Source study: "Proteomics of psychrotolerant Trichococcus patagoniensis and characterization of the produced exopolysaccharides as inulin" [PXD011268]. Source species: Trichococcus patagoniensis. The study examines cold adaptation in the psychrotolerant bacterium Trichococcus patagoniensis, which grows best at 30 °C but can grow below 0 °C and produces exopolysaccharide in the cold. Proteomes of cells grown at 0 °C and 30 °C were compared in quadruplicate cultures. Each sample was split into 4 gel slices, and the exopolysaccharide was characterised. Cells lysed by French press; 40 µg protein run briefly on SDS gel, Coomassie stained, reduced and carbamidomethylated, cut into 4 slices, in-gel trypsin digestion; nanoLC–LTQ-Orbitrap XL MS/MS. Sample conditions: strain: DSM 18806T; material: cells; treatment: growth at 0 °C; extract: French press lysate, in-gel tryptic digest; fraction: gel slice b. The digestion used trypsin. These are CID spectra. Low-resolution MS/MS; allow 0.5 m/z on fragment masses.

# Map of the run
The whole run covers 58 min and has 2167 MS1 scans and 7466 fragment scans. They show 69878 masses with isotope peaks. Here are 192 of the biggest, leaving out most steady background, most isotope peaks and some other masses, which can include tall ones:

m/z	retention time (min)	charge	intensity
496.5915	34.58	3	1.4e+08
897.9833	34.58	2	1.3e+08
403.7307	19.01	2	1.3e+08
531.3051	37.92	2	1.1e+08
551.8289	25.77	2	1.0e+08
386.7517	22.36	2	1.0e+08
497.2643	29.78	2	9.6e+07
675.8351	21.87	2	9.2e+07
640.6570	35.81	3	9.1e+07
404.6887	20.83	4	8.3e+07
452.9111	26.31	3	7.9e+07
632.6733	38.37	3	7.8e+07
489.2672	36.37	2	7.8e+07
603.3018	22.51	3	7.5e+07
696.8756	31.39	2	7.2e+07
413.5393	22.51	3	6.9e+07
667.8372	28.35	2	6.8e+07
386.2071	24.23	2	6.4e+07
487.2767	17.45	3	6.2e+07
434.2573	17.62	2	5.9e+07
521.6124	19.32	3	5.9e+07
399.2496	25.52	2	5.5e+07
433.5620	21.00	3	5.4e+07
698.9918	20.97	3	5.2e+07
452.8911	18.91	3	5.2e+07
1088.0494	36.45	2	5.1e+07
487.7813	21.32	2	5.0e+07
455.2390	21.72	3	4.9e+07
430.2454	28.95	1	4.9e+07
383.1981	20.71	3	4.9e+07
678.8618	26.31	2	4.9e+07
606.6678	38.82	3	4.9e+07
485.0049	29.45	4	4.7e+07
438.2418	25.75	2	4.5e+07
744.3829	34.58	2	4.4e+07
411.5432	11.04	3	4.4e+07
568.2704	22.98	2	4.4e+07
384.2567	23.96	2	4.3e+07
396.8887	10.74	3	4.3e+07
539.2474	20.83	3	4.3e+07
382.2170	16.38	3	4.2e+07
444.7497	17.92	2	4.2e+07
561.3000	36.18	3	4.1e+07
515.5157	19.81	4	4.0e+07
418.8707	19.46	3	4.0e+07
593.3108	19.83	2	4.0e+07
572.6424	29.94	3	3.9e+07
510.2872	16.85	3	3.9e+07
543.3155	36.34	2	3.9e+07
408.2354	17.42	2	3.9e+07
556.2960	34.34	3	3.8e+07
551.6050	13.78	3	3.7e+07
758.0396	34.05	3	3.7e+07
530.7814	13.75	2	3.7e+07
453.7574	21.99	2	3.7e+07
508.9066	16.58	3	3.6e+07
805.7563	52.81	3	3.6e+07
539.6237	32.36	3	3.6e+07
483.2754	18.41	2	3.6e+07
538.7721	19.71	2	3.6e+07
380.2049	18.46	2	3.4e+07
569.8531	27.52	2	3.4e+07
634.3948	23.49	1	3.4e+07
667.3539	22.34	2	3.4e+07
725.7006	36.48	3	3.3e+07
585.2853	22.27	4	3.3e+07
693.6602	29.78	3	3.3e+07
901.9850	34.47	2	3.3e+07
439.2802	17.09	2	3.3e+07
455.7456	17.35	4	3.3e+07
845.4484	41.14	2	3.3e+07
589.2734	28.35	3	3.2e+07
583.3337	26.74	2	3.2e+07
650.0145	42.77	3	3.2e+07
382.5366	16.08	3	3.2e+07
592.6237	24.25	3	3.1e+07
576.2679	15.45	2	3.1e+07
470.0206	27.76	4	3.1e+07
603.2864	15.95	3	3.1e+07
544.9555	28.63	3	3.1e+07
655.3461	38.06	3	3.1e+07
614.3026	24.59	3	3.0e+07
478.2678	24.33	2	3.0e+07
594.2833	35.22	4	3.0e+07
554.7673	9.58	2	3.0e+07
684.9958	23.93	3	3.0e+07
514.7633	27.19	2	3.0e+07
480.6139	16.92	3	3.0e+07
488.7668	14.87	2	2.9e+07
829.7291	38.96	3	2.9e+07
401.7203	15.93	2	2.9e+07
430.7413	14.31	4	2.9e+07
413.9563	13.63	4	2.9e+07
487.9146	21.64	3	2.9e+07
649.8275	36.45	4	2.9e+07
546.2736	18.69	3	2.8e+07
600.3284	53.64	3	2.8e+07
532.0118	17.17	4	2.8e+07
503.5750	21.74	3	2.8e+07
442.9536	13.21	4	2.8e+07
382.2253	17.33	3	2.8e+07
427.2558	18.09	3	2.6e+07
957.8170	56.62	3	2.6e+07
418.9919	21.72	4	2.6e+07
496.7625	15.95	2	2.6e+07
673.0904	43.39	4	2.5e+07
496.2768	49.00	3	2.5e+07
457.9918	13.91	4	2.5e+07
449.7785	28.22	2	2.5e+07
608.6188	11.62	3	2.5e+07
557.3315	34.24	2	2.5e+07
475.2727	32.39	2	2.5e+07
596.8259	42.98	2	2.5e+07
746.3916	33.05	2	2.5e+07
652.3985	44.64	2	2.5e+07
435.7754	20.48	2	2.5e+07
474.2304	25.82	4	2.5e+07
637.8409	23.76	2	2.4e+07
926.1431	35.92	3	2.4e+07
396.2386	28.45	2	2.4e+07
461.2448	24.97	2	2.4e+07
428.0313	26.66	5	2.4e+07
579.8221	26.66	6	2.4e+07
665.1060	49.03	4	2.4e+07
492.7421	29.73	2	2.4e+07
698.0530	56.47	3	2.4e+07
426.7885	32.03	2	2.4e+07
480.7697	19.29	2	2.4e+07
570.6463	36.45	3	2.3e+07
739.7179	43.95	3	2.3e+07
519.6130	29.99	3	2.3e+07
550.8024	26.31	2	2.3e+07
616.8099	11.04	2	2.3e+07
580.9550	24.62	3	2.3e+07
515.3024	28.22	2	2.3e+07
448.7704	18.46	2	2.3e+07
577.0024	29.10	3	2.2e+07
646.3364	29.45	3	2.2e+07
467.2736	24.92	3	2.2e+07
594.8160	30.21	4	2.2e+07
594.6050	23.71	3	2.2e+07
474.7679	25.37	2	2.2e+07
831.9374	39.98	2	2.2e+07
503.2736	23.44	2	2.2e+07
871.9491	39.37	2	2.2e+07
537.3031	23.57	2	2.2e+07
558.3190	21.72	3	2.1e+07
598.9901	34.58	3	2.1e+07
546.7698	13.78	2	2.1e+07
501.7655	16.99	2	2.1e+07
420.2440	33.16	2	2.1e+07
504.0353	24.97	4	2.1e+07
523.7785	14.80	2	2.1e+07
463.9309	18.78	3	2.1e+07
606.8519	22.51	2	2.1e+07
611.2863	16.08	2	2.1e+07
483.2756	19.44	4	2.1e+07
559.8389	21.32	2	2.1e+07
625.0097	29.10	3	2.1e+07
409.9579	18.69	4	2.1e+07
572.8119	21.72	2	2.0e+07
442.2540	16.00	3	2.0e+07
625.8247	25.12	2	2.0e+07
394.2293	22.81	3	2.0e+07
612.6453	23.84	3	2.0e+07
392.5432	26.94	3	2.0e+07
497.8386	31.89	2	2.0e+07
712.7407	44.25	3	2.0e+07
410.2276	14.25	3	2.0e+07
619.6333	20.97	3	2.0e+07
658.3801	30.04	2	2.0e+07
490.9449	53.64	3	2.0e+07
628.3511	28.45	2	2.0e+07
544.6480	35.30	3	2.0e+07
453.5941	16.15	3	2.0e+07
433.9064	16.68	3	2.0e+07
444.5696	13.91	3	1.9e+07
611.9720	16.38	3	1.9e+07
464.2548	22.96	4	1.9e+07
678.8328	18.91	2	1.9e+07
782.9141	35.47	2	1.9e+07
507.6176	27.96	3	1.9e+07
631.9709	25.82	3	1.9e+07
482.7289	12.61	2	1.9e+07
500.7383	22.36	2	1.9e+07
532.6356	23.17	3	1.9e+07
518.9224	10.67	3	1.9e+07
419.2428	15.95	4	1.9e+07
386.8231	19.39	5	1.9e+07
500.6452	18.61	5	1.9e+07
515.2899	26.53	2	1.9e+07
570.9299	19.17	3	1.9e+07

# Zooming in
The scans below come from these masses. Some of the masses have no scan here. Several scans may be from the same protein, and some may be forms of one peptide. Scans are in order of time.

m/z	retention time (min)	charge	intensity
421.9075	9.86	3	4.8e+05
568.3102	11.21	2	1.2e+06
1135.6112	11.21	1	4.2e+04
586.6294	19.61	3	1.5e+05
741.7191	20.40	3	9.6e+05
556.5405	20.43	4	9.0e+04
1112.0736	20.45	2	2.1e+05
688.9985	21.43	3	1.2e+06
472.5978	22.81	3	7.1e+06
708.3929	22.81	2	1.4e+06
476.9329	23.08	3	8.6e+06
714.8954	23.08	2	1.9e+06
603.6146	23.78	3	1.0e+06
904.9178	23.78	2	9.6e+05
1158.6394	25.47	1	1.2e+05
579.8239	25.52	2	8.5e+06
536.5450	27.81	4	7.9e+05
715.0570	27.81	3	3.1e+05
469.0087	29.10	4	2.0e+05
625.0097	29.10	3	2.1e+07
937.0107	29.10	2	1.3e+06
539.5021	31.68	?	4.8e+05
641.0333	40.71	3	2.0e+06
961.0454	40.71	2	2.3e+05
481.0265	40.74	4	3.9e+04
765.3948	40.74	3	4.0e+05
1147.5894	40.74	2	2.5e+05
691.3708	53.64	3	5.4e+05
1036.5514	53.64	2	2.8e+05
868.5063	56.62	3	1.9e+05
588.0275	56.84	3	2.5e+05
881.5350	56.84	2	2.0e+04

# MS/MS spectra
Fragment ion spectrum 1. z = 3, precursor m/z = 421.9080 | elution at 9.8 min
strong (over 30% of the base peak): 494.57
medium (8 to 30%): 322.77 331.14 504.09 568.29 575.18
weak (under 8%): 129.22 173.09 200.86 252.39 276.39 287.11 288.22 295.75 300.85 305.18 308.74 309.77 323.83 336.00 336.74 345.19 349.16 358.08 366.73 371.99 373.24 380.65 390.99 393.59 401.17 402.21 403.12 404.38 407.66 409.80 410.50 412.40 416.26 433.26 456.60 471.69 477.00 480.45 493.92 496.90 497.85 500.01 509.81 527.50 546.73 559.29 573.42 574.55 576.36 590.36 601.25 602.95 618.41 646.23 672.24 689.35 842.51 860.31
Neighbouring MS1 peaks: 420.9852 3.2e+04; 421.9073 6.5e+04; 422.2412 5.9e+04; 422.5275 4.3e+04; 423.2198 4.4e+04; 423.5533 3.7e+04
ID: KFKDVAAAQGTK
How sure: 99%
Competing matches: none
Fragment assignments:
494.57,y10^2
575.18,y6
568.29,y11^2
504.09,y5
646.23,y7
345.19,b6^2
433.26,y4
380.65,b7^2
305.18,y3
689.35,b6
287.11,y3-H2O
618.41,b5
576.36,y6 M+1

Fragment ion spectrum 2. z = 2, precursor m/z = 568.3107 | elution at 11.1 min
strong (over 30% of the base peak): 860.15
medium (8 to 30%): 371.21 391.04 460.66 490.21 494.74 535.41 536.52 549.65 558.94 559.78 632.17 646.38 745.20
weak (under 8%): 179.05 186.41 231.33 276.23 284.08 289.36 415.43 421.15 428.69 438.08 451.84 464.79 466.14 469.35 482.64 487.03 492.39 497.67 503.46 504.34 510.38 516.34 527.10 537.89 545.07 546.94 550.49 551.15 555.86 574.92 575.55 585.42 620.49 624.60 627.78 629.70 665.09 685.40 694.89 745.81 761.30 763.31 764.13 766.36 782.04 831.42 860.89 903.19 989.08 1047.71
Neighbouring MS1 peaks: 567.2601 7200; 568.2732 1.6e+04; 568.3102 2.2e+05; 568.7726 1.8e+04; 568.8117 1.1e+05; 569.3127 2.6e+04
Against scan 1, this peptide measures about 128.10 Da lighter. Shared peaks include that scan's y7 and y10^2. Moved by the same mass: that scan's b5 to 490.21 (b4 here).
ID: FKDVAAAQGTK
How sure: 99%
Competing matches: none
Fragment assignments:
860.15,y9
646.38,y7
490.21,b4
494.74,y10^2
745.20,y8
558.94,prec-H2O^2
391.04,b3
632.17,b6
831.42,b8

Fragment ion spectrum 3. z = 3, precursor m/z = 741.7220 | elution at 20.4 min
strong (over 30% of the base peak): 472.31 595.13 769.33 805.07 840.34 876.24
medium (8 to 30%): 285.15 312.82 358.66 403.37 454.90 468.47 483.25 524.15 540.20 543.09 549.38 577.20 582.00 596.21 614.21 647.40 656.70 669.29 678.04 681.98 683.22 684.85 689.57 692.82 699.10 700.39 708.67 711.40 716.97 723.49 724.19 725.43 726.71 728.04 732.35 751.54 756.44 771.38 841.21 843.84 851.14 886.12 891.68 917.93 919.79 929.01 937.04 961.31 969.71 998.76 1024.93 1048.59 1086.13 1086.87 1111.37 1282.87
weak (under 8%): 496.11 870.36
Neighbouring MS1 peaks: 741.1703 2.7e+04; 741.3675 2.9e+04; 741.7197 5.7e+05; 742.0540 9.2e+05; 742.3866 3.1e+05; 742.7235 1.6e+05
ID: AAAAPAAASSAPTSSGVVAAAANPNK
How sure: 99%
Competing matches: none
Fragment assignments:
805.07,b20^2
840.34,b11
876.24,b22^2
472.31,y4
595.13,b8
769.33,b10
725.43,b18-H2O^2
692.82,y15^2
841.21,b11 M+1
543.09,y5
886.12,y20^2
614.21,y6
771.38,y17^2
285.15,b4
728.04,y16^2
684.85,b17^2
577.20,b8-H2O
524.15,b7
756.44,y8
596.21,b8 M+1
496.11,a7

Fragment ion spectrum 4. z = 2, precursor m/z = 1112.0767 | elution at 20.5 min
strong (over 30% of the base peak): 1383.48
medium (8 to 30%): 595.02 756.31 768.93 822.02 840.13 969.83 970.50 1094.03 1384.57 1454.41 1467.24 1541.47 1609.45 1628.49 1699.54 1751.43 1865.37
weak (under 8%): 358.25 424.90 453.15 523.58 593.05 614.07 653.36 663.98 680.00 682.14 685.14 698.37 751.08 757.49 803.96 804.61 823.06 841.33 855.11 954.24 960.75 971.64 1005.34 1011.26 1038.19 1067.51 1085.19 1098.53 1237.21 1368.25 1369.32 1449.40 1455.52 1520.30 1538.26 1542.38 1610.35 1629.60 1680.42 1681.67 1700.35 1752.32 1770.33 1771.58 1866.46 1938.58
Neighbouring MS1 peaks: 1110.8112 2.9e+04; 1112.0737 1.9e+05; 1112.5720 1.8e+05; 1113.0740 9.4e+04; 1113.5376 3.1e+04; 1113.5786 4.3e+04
Same neutral mass as scan 3, at another charge and at about the same time. Shared peaks include scan 3's b8, b10, b11, y6 and y8.
ID: AAAAPAAASSAPTSSGVVAAAANPNK
How sure: 99%
Competing matches: none
Fragment assignments:
1383.48,y15
969.83,y22^2
1454.41,y16
840.13,b11
822.02,b11-H2O
1628.49,y18
1699.54,y19
1384.57,y15 M+1
1541.47,y17
768.93,b10
1609.45,b20
756.31,y8
595.02,b8
1751.43,b22
751.08,b10-H2O
1005.34,y23^2
1455.52,y16 M+1
1680.42,b21
1629.60,y18 M+1
1752.32,b22 M+1
1011.26,y11
1700.35,y19 M+1
1610.35,b20 M+1
614.07,y6
682.14,b9
1542.38,y17 M+1
1368.25,b17
1038.19,b13
855.11,y9
1938.58,y22
663.98,b9-H2O
685.14,y7
1098.53,y12
823.06,b11-H2O M+1
1449.40,b18-H2O
841.33,b11 M+1
424.90,a6
453.15,b6
1369.32,b17 M+1
954.24,y10
757.49,y8 M+1

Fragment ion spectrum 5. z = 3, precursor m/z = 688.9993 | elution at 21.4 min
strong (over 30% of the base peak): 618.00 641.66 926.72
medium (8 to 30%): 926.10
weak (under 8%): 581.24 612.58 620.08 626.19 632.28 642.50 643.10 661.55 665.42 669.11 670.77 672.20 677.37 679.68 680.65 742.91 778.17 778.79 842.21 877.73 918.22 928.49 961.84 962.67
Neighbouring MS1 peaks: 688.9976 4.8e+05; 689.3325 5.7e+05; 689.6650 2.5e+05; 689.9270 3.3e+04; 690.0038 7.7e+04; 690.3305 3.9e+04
ID: AAAPAQAFSSNMGEAETRQK
How sure: 99%
Competing matches: none
Fragment assignments:
618.00,y17^3
641.66,y18^3
926.72,y17^2
961.84,y18^2
742.91,y13^2

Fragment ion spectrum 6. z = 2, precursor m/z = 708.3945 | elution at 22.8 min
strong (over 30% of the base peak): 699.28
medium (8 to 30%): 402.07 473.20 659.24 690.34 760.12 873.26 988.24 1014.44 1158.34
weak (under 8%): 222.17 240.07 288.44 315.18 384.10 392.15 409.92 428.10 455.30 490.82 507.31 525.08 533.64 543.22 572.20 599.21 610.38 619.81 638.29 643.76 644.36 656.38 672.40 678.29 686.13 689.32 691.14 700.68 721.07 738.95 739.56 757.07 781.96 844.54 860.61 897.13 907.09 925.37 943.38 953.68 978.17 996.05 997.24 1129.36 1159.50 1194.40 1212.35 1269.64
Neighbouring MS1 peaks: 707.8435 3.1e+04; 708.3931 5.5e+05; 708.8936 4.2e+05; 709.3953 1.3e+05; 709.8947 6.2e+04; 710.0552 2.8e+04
ID: EKGIDITSVAPTGK
How sure: 99%
Competing matches: none
Fragment assignments:
699.28,prec-H2O^2
1158.34,y12
988.24,y10
760.12,y8
873.26,y9
473.20,y5
402.07,y4
659.24,y7
1014.44,b10
638.29,b6-H2O
525.08,b5-H2O
656.38,b6
943.38,b9
543.22,b5
643.76,y13^2
925.37,b9-H2O
409.92,b4-H2O
572.20,y6
757.07,b7
240.07,b2-H2O
1159.50,y12 M+1

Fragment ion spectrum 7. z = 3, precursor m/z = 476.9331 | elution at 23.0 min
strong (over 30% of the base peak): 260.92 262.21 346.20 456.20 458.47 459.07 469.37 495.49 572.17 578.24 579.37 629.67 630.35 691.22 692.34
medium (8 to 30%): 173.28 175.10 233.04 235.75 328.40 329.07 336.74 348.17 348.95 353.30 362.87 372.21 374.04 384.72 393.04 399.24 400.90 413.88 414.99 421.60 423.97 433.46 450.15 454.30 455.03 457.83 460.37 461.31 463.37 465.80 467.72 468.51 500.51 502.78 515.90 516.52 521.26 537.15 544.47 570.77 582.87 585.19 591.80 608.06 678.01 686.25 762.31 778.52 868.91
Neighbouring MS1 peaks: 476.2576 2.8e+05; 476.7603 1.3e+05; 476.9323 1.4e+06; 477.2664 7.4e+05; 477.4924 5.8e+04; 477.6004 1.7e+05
ID: GIDITSVAPTGKGGR
How sure: 98%
Competing matches: none
Fragment assignments:
629.67,y13^2
572.17,y12^2
469.37,b10-H2O^2
175.10,y1
372.21,y8^2
515.90,y11^2
570.77,b12^2
686.25,b7 or y14^2
399.24,b4
336.74,y7^2

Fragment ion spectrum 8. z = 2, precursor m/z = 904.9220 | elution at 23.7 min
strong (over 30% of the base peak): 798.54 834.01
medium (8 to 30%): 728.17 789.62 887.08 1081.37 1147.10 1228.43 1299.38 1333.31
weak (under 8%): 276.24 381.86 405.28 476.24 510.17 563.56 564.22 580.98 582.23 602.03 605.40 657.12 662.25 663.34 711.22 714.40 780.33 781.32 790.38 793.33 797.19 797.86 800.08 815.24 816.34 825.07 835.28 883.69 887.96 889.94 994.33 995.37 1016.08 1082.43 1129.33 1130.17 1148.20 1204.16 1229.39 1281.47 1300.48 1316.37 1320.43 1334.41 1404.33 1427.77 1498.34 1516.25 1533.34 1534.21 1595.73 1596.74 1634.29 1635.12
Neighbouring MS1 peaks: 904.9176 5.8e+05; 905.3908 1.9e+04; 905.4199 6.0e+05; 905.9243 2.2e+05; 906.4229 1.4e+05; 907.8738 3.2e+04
ID: AAAPAQAFSSNMGEAETR
How sure: 99%
Competing matches: none
Fragment assignments:
798.54,y15^2
834.01,y16^2
1228.43,y11
1081.37,y10
1299.38,y12
728.17,b8
1147.10,b12
789.62,y15-H2O^2 or y15-NH3^2
1333.31,b14
662.25,y6
994.33,y9
580.98,b7
1229.39,y11 M+1
1082.43,y10 M+1
476.24,y4
1300.48,y12 M+1
1533.34,b16
815.24,b9
1404.33,b15
793.33,y7
1334.41,b14 M+1
510.17,b6
1148.20,b12 M+1
276.24,y2
405.28,y3
797.19,b9-H2O
1595.73,y15
995.37,y9 M+1
1534.21,b16 M+1
1596.74,y15 M+1
663.34,y6 M+1
816.34,b9 M+1

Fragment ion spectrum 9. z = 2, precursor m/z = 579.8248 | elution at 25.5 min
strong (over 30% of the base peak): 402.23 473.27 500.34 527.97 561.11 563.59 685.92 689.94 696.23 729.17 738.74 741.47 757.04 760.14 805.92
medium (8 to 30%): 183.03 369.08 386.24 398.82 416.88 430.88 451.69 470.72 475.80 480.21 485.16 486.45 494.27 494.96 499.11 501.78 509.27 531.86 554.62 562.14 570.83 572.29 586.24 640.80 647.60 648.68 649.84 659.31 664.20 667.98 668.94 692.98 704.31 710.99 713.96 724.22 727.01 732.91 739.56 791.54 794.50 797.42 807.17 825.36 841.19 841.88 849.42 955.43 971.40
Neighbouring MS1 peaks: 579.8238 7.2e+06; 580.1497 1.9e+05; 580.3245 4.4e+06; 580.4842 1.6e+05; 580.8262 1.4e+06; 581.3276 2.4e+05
Against scan 6, this peptide measures about 257.14 Da lighter. The peaks in common include scan 6's y4, y5, y6, y7 and y8. Moved by the same mass: scan 6's b6 to 398.82 (b4 here), b9 to 685.92 (b7 here), b10 to 757.04 (b8 here).
ID: GIDITSVAPTGK
How sure: 99%
Competing matches: none
Fragment assignments:
757.04,b8
402.23,y4
685.92,b7
473.27,y5
760.14,y8
398.82,b4
570.83,prec-H2O^2
659.31,y7
572.29,y6
955.43,b10

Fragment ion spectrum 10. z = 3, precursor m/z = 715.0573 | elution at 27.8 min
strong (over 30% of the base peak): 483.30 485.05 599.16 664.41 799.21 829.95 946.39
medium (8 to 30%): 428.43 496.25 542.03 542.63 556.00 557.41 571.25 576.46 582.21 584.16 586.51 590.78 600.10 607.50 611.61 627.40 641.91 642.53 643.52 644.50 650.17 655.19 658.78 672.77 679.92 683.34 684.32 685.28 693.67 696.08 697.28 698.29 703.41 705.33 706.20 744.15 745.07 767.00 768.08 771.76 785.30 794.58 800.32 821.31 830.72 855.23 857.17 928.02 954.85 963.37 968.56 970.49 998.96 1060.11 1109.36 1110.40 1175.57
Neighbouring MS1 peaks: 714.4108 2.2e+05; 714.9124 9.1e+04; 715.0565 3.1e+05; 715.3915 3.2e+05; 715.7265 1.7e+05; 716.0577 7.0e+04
ID: GGRVLKEDIDNFSGVAPVAAK
How sure: 99%
Competing matches: none
Fragment assignments:
799.21,y9
483.30,b5
946.39,y10
485.05,y5
829.95,b16^2
599.16,b11^2
800.32,y9 M+1
767.00,y15^2
672.77,b12^2
655.19,y7
542.03,b10^2
928.02,b18^2 or y18-H2O^2
556.00,y6
998.96,b20^2
963.37,b19^2
1175.57,y12
855.23,b8

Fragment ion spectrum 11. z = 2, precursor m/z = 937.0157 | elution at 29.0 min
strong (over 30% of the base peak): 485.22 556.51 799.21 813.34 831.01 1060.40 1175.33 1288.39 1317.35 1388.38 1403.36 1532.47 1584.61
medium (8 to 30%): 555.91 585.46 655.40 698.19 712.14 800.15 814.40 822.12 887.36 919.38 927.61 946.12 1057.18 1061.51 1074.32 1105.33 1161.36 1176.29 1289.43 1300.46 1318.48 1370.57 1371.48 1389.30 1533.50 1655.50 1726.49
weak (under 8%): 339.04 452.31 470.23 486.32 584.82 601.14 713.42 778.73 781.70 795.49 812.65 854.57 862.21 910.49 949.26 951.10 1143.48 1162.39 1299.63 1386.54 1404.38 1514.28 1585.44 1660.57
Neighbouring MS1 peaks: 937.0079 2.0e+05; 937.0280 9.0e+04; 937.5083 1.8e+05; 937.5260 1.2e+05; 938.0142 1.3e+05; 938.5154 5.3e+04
Relative to scan 10, this peptide measures about 270.13 Da lighter. The peaks in common include that scan's y5, y6, y7, y9, y10 and y12.
ID: VLKEDIDNFSGVAPVAAK
How sure: 99%
Competing matches: none
Fragment assignments:
1388.38,b13
831.01,y16^2
1317.35,b12
1060.40,y11
1175.33,y12
1532.47,y15
1403.36,y14
485.22,y5
1584.61,b15
813.34,b7
799.21,y9
1288.39,y13
712.14,y8
698.19,b6
1176.29,y12 M+1
1074.32,b9
1371.48,b13-NH3
555.91,y6
1318.48,b12 M+1
1161.36,b10
946.12,y10
1370.57,b13-H2O
1389.30,b13 M+1
927.61,prec-H2O^2
1726.49,b17
1057.18,b9-NH3
1300.46,b12-NH3
1061.51,y11 M+1
655.40,y7
1289.43,y13 M+1
1655.50,b16
814.40,b7 M+1
800.15,y9 M+1
887.36,y17^2
1533.50,y15 M+1
1585.44,b15 M+1
1404.38,y14 M+1
470.23,b4
1660.57,y16
486.32,y5 M+1
1386.54,y14-NH3
1162.39,b10 M+1
1143.48,b10-H2O

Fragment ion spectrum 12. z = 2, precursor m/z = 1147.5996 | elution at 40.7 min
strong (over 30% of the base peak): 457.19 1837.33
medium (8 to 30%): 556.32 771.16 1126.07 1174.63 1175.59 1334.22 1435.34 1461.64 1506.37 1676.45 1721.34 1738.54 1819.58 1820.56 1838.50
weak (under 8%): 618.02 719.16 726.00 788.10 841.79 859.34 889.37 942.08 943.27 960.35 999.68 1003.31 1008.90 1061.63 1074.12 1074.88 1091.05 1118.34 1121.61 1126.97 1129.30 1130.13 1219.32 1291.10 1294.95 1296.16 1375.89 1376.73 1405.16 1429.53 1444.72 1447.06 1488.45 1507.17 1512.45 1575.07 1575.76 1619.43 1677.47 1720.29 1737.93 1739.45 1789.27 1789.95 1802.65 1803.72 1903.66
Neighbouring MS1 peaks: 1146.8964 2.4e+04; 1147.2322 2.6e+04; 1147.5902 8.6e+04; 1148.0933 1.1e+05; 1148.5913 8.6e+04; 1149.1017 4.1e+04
ID: NYINIGIATDTDNGLYVPNVK
How sure: 99%
Competing matches: none
Fragment assignments:
457.19,y4
1506.37,y14
1676.45,y16
1819.58,b17-H2O
1435.34,y13
1738.54,b16
556.32,y5
1721.34,b16-NH3
1334.22,y12
771.16,b7-NH3
1008.90,y19^2
788.10,b7
618.02,b5
719.16,y6
859.34,b8
1219.32,y11
1677.47,y16 M+1
1003.31,y9
1619.43,y15
889.37,y8
960.35,b9
943.27,b9-NH3
1903.66,y18
1118.34,y10
1739.45,b16 M+1
1507.17,y14 M+1
1488.45,y14-H2O
942.08,b9-H2O

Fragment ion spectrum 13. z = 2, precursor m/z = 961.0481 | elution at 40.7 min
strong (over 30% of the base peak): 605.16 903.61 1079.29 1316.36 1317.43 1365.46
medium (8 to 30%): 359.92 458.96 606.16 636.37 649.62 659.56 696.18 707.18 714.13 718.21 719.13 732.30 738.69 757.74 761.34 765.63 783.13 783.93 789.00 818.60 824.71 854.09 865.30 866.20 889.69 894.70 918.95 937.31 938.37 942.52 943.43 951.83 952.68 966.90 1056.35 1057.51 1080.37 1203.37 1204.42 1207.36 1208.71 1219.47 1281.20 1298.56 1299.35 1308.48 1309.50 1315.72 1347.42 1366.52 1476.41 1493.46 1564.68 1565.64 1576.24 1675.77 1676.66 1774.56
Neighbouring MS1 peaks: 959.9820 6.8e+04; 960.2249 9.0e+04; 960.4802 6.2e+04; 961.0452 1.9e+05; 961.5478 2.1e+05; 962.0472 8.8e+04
ID: DVAAAQGTKLTFLPYVVK
How sure: 99%
Competing matches: none
Fragment assignments:
1316.36,b13
605.16,y5
903.61,y17^2
1365.46,y12
1317.43,b13 M+1
1079.29,y9
606.16,y5 M+1
1308.48,y11
1493.46,y13
854.09,y16^2
1298.56,b13-H2O
1366.52,y12 M+1
865.30,y7
1080.37,y9 M+1
951.83,prec-H2O^2
937.31,b10-H2O
1203.37,b12
1675.77,b16
714.13,b8
718.21,y6
1207.36,y10
1564.68,y14
1204.42,b12 M+1
1565.64,y14 M+1
938.37,b10-H2O M+1
866.20,y7 M+1
1774.56,b17
696.18,b8-H2O
1309.50,y11 M+1
1676.66,b16 M+1
1056.35,b11

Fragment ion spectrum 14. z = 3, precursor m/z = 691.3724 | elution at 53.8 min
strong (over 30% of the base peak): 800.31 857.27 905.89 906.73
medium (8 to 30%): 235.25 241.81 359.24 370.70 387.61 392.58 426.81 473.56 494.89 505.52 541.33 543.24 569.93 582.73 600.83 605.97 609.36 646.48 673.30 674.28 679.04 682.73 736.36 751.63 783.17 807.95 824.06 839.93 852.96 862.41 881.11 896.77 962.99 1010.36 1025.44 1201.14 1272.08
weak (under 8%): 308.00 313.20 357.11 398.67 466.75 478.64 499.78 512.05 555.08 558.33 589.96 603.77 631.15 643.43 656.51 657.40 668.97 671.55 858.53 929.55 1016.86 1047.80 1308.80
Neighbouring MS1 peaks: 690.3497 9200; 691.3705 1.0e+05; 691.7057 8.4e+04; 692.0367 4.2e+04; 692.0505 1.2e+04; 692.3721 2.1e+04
ID: DFPILNASIDDAAQEIVLK
How sure: 90%
Competing matches: none
Fragment assignments:
906.73,b17^2
800.31,y7 or y15^2
857.27,y16^2
905.89,y17^2
359.24,y3
736.36,b14^2
235.25,a2
558.33,a5
858.53,b8

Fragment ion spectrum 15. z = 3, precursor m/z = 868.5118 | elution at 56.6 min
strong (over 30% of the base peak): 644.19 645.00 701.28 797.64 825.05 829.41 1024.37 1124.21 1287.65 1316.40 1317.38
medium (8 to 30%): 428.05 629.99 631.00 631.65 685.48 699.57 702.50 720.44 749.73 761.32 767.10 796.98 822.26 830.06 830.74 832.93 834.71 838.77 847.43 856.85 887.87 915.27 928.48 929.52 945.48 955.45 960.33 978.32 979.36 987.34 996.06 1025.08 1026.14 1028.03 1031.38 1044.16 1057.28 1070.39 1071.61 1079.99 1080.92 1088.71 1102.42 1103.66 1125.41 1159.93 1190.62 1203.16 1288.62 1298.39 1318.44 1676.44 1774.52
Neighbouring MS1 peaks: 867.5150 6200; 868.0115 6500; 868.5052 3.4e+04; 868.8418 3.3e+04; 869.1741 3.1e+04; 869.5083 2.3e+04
ID: DVAAAQGTKLTFLPYVVKALAATVR
How sure: 99%
Competing matches: none
Fragment assignments:
701.28,y7
1124.21,y21^2
829.41,y8
644.19,y12^2
1287.65,y12
825.05,y15^2
1024.37,y19^2
1088.71,y20^2
1044.16,b20^2
955.45,b10
928.48,y9
996.06,y18^2
749.73,y21^3
838.77,b16^2
887.87,b17^2
1159.93,y22^2
428.05,b5
1288.62,y12 M+1
1190.62,y11
945.48,y17^2

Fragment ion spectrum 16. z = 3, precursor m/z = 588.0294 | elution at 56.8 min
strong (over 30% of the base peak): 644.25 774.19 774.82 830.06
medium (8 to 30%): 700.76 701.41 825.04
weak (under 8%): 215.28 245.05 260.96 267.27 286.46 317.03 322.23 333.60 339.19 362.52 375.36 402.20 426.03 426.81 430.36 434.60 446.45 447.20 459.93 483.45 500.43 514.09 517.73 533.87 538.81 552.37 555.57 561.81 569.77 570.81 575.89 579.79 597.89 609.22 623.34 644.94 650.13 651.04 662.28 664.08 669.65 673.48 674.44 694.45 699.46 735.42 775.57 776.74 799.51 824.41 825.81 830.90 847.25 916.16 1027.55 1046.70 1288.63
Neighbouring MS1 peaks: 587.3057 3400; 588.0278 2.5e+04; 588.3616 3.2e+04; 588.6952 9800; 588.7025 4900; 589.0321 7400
Against scan 15, the neutral mass is about 841.45 Da lighter. Recurring here: scan 15's y12^2 and y15^2. Shifted by that mass: that scan's y12 to 446.45 (y4 here).
ID: LTFLPYVVKALAATVR
How sure: 99%
Competing matches: none
Fragment assignments:
774.19,y14^2
644.25,y12^2
700.76,y13^2
825.04,y15^2
446.45,y4
694.45,b13^2
215.28,b2
362.52,b3
500.43,y5-NH3
650.13,b12-H2O^2

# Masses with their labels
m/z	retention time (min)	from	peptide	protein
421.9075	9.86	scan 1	KFKDVAAAQGTK	Dihydrolipoamide acetyltransferase component of pyruvate dehydrogenase complex (A0A2T5IRD0)
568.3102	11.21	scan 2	FKDVAAAQGTK	Dihydrolipoamide acetyltransferase component of pyruvate dehydrogenase complex (A0A2T5IRD0)
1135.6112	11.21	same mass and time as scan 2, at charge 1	FKDVAAAQGTK	Dihydrolipoamide acetyltransferase component of pyruvate dehydrogenase complex (A0A2T5IRD0)
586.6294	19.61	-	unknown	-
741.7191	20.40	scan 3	AAAAPAAASSAPTSSGVVAAAANPNK	Dihydrolipoamide acetyltransferase component of pyruvate dehydrogenase complex (A0A2T5IRD0)
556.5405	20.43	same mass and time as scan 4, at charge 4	AAAAPAAASSAPTSSGVVAAAANPNK	Dihydrolipoamide acetyltransferase component of pyruvate dehydrogenase complex (A0A2T5IRD0)
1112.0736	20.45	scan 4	AAAAPAAASSAPTSSGVVAAAANPNK	Dihydrolipoamide acetyltransferase component of pyruvate dehydrogenase complex (A0A2T5IRD0)
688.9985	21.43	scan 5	AAAPAQAFSSNMGEAETRQK	Dihydrolipoamide acetyltransferase component of pyruvate dehydrogenase complex (A0A2T5IRD0)
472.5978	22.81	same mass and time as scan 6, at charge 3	EKGIDITSVAPTGK	Dihydrolipoamide acetyltransferase component of pyruvate dehydrogenase complex (A0A2T5IRD0)
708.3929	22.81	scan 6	EKGIDITSVAPTGK	Dihydrolipoamide acetyltransferase component of pyruvate dehydrogenase complex (A0A2T5IRD0)
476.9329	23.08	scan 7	GIDITSVAPTGKGGR	Dihydrolipoamide acetyltransferase component of pyruvate dehydrogenase complex (A0A2T5IRD0)
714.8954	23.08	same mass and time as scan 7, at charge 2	GIDITSVAPTGKGGR	Dihydrolipoamide acetyltransferase component of pyruvate dehydrogenase complex (A0A2T5IRD0)
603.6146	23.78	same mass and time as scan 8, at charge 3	AAAPAQAFSSNMGEAETR	Dihydrolipoamide acetyltransferase component of pyruvate dehydrogenase complex (A0A2T5IRD0)
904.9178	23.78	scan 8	AAAPAQAFSSNMGEAETR	Dihydrolipoamide acetyltransferase component of pyruvate dehydrogenase complex (A0A2T5IRD0)
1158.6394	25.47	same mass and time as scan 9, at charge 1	GIDITSVAPTGK	Dihydrolipoamide acetyltransferase component of pyruvate dehydrogenase complex (A0A2T5IRD0)
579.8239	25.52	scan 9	GIDITSVAPTGK	Dihydrolipoamide acetyltransferase component of pyruvate dehydrogenase complex (A0A2T5IRD0)
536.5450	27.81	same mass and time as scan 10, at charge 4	GGRVLKEDIDNFSGVAPVAAK	Dihydrolipoamide acetyltransferase component of pyruvate dehydrogenase complex (A0A2T5IRD0)
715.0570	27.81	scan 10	GGRVLKEDIDNFSGVAPVAAK	Dihydrolipoamide acetyltransferase component of pyruvate dehydrogenase complex (A0A2T5IRD0)
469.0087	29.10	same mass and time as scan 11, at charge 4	VLKEDIDNFSGVAPVAAK	Dihydrolipoamide acetyltransferase component of pyruvate dehydrogenase complex (A0A2T5IRD0)
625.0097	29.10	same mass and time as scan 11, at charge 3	VLKEDIDNFSGVAPVAAK	Dihydrolipoamide acetyltransferase component of pyruvate dehydrogenase complex (A0A2T5IRD0)
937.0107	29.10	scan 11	VLKEDIDNFSGVAPVAAK	Dihydrolipoamide acetyltransferase component of pyruvate dehydrogenase complex (A0A2T5IRD0)
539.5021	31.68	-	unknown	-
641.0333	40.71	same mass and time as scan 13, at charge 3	DVAAAQGTKLTFLPYVVK	Dihydrolipoamide acetyltransferase component of pyruvate dehydrogenase complex (A0A2T5IRD0)
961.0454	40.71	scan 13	DVAAAQGTKLTFLPYVVK	Dihydrolipoamide acetyltransferase component of pyruvate dehydrogenase complex (A0A2T5IRD0)
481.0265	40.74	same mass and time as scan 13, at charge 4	DVAAAQGTKLTFLPYVVK	Dihydrolipoamide acetyltransferase component of pyruvate dehydrogenase complex (A0A2T5IRD0)
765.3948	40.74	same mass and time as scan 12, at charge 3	NYINIGIATDTDNGLYVPNVK	Dihydrolipoamide acetyltransferase component of pyruvate dehydrogenase complex (A0A2T5IRD0)
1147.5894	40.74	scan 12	NYINIGIATDTDNGLYVPNVK	Dihydrolipoamide acetyltransferase component of pyruvate dehydrogenase complex (A0A2T5IRD0)
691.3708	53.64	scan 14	DFPILNASIDDAAQEIVLK	Dihydrolipoamide acetyltransferase component of pyruvate dehydrogenase complex (A0A2T5IRD0)
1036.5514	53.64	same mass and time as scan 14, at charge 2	DFPILNASIDDAAQEIVLK	Dihydrolipoamide acetyltransferase component of pyruvate dehydrogenase complex (A0A2T5IRD0)
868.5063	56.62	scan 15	DVAAAQGTKLTFLPYVVKALAATVR	Dihydrolipoamide acetyltransferase component of pyruvate dehydrogenase complex (A0A2T5IRD0)
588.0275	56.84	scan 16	LTFLPYVVKALAATVR	Dihydrolipoamide acetyltransferase component of pyruvate dehydrogenase complex (A0A2T5IRD0)
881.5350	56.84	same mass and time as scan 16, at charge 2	LTFLPYVVKALAATVR	Dihydrolipoamide acetyltransferase component of pyruvate dehydrogenase complex (A0A2T5IRD0)

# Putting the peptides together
- Scans 1, 2, 3, 4, 5, 6, 7, 8, 9, 10, 11, 12, 13, 14, 15 and 16: 15 peptides of Dihydrolipoamide acetyltransferase component of pyruvate dehydrogenase complex (C8U37_101219, A0A2T5IRD0). These scans cover residues 199-224, 238-272, 301-320 and 359-426 of its 547 residues.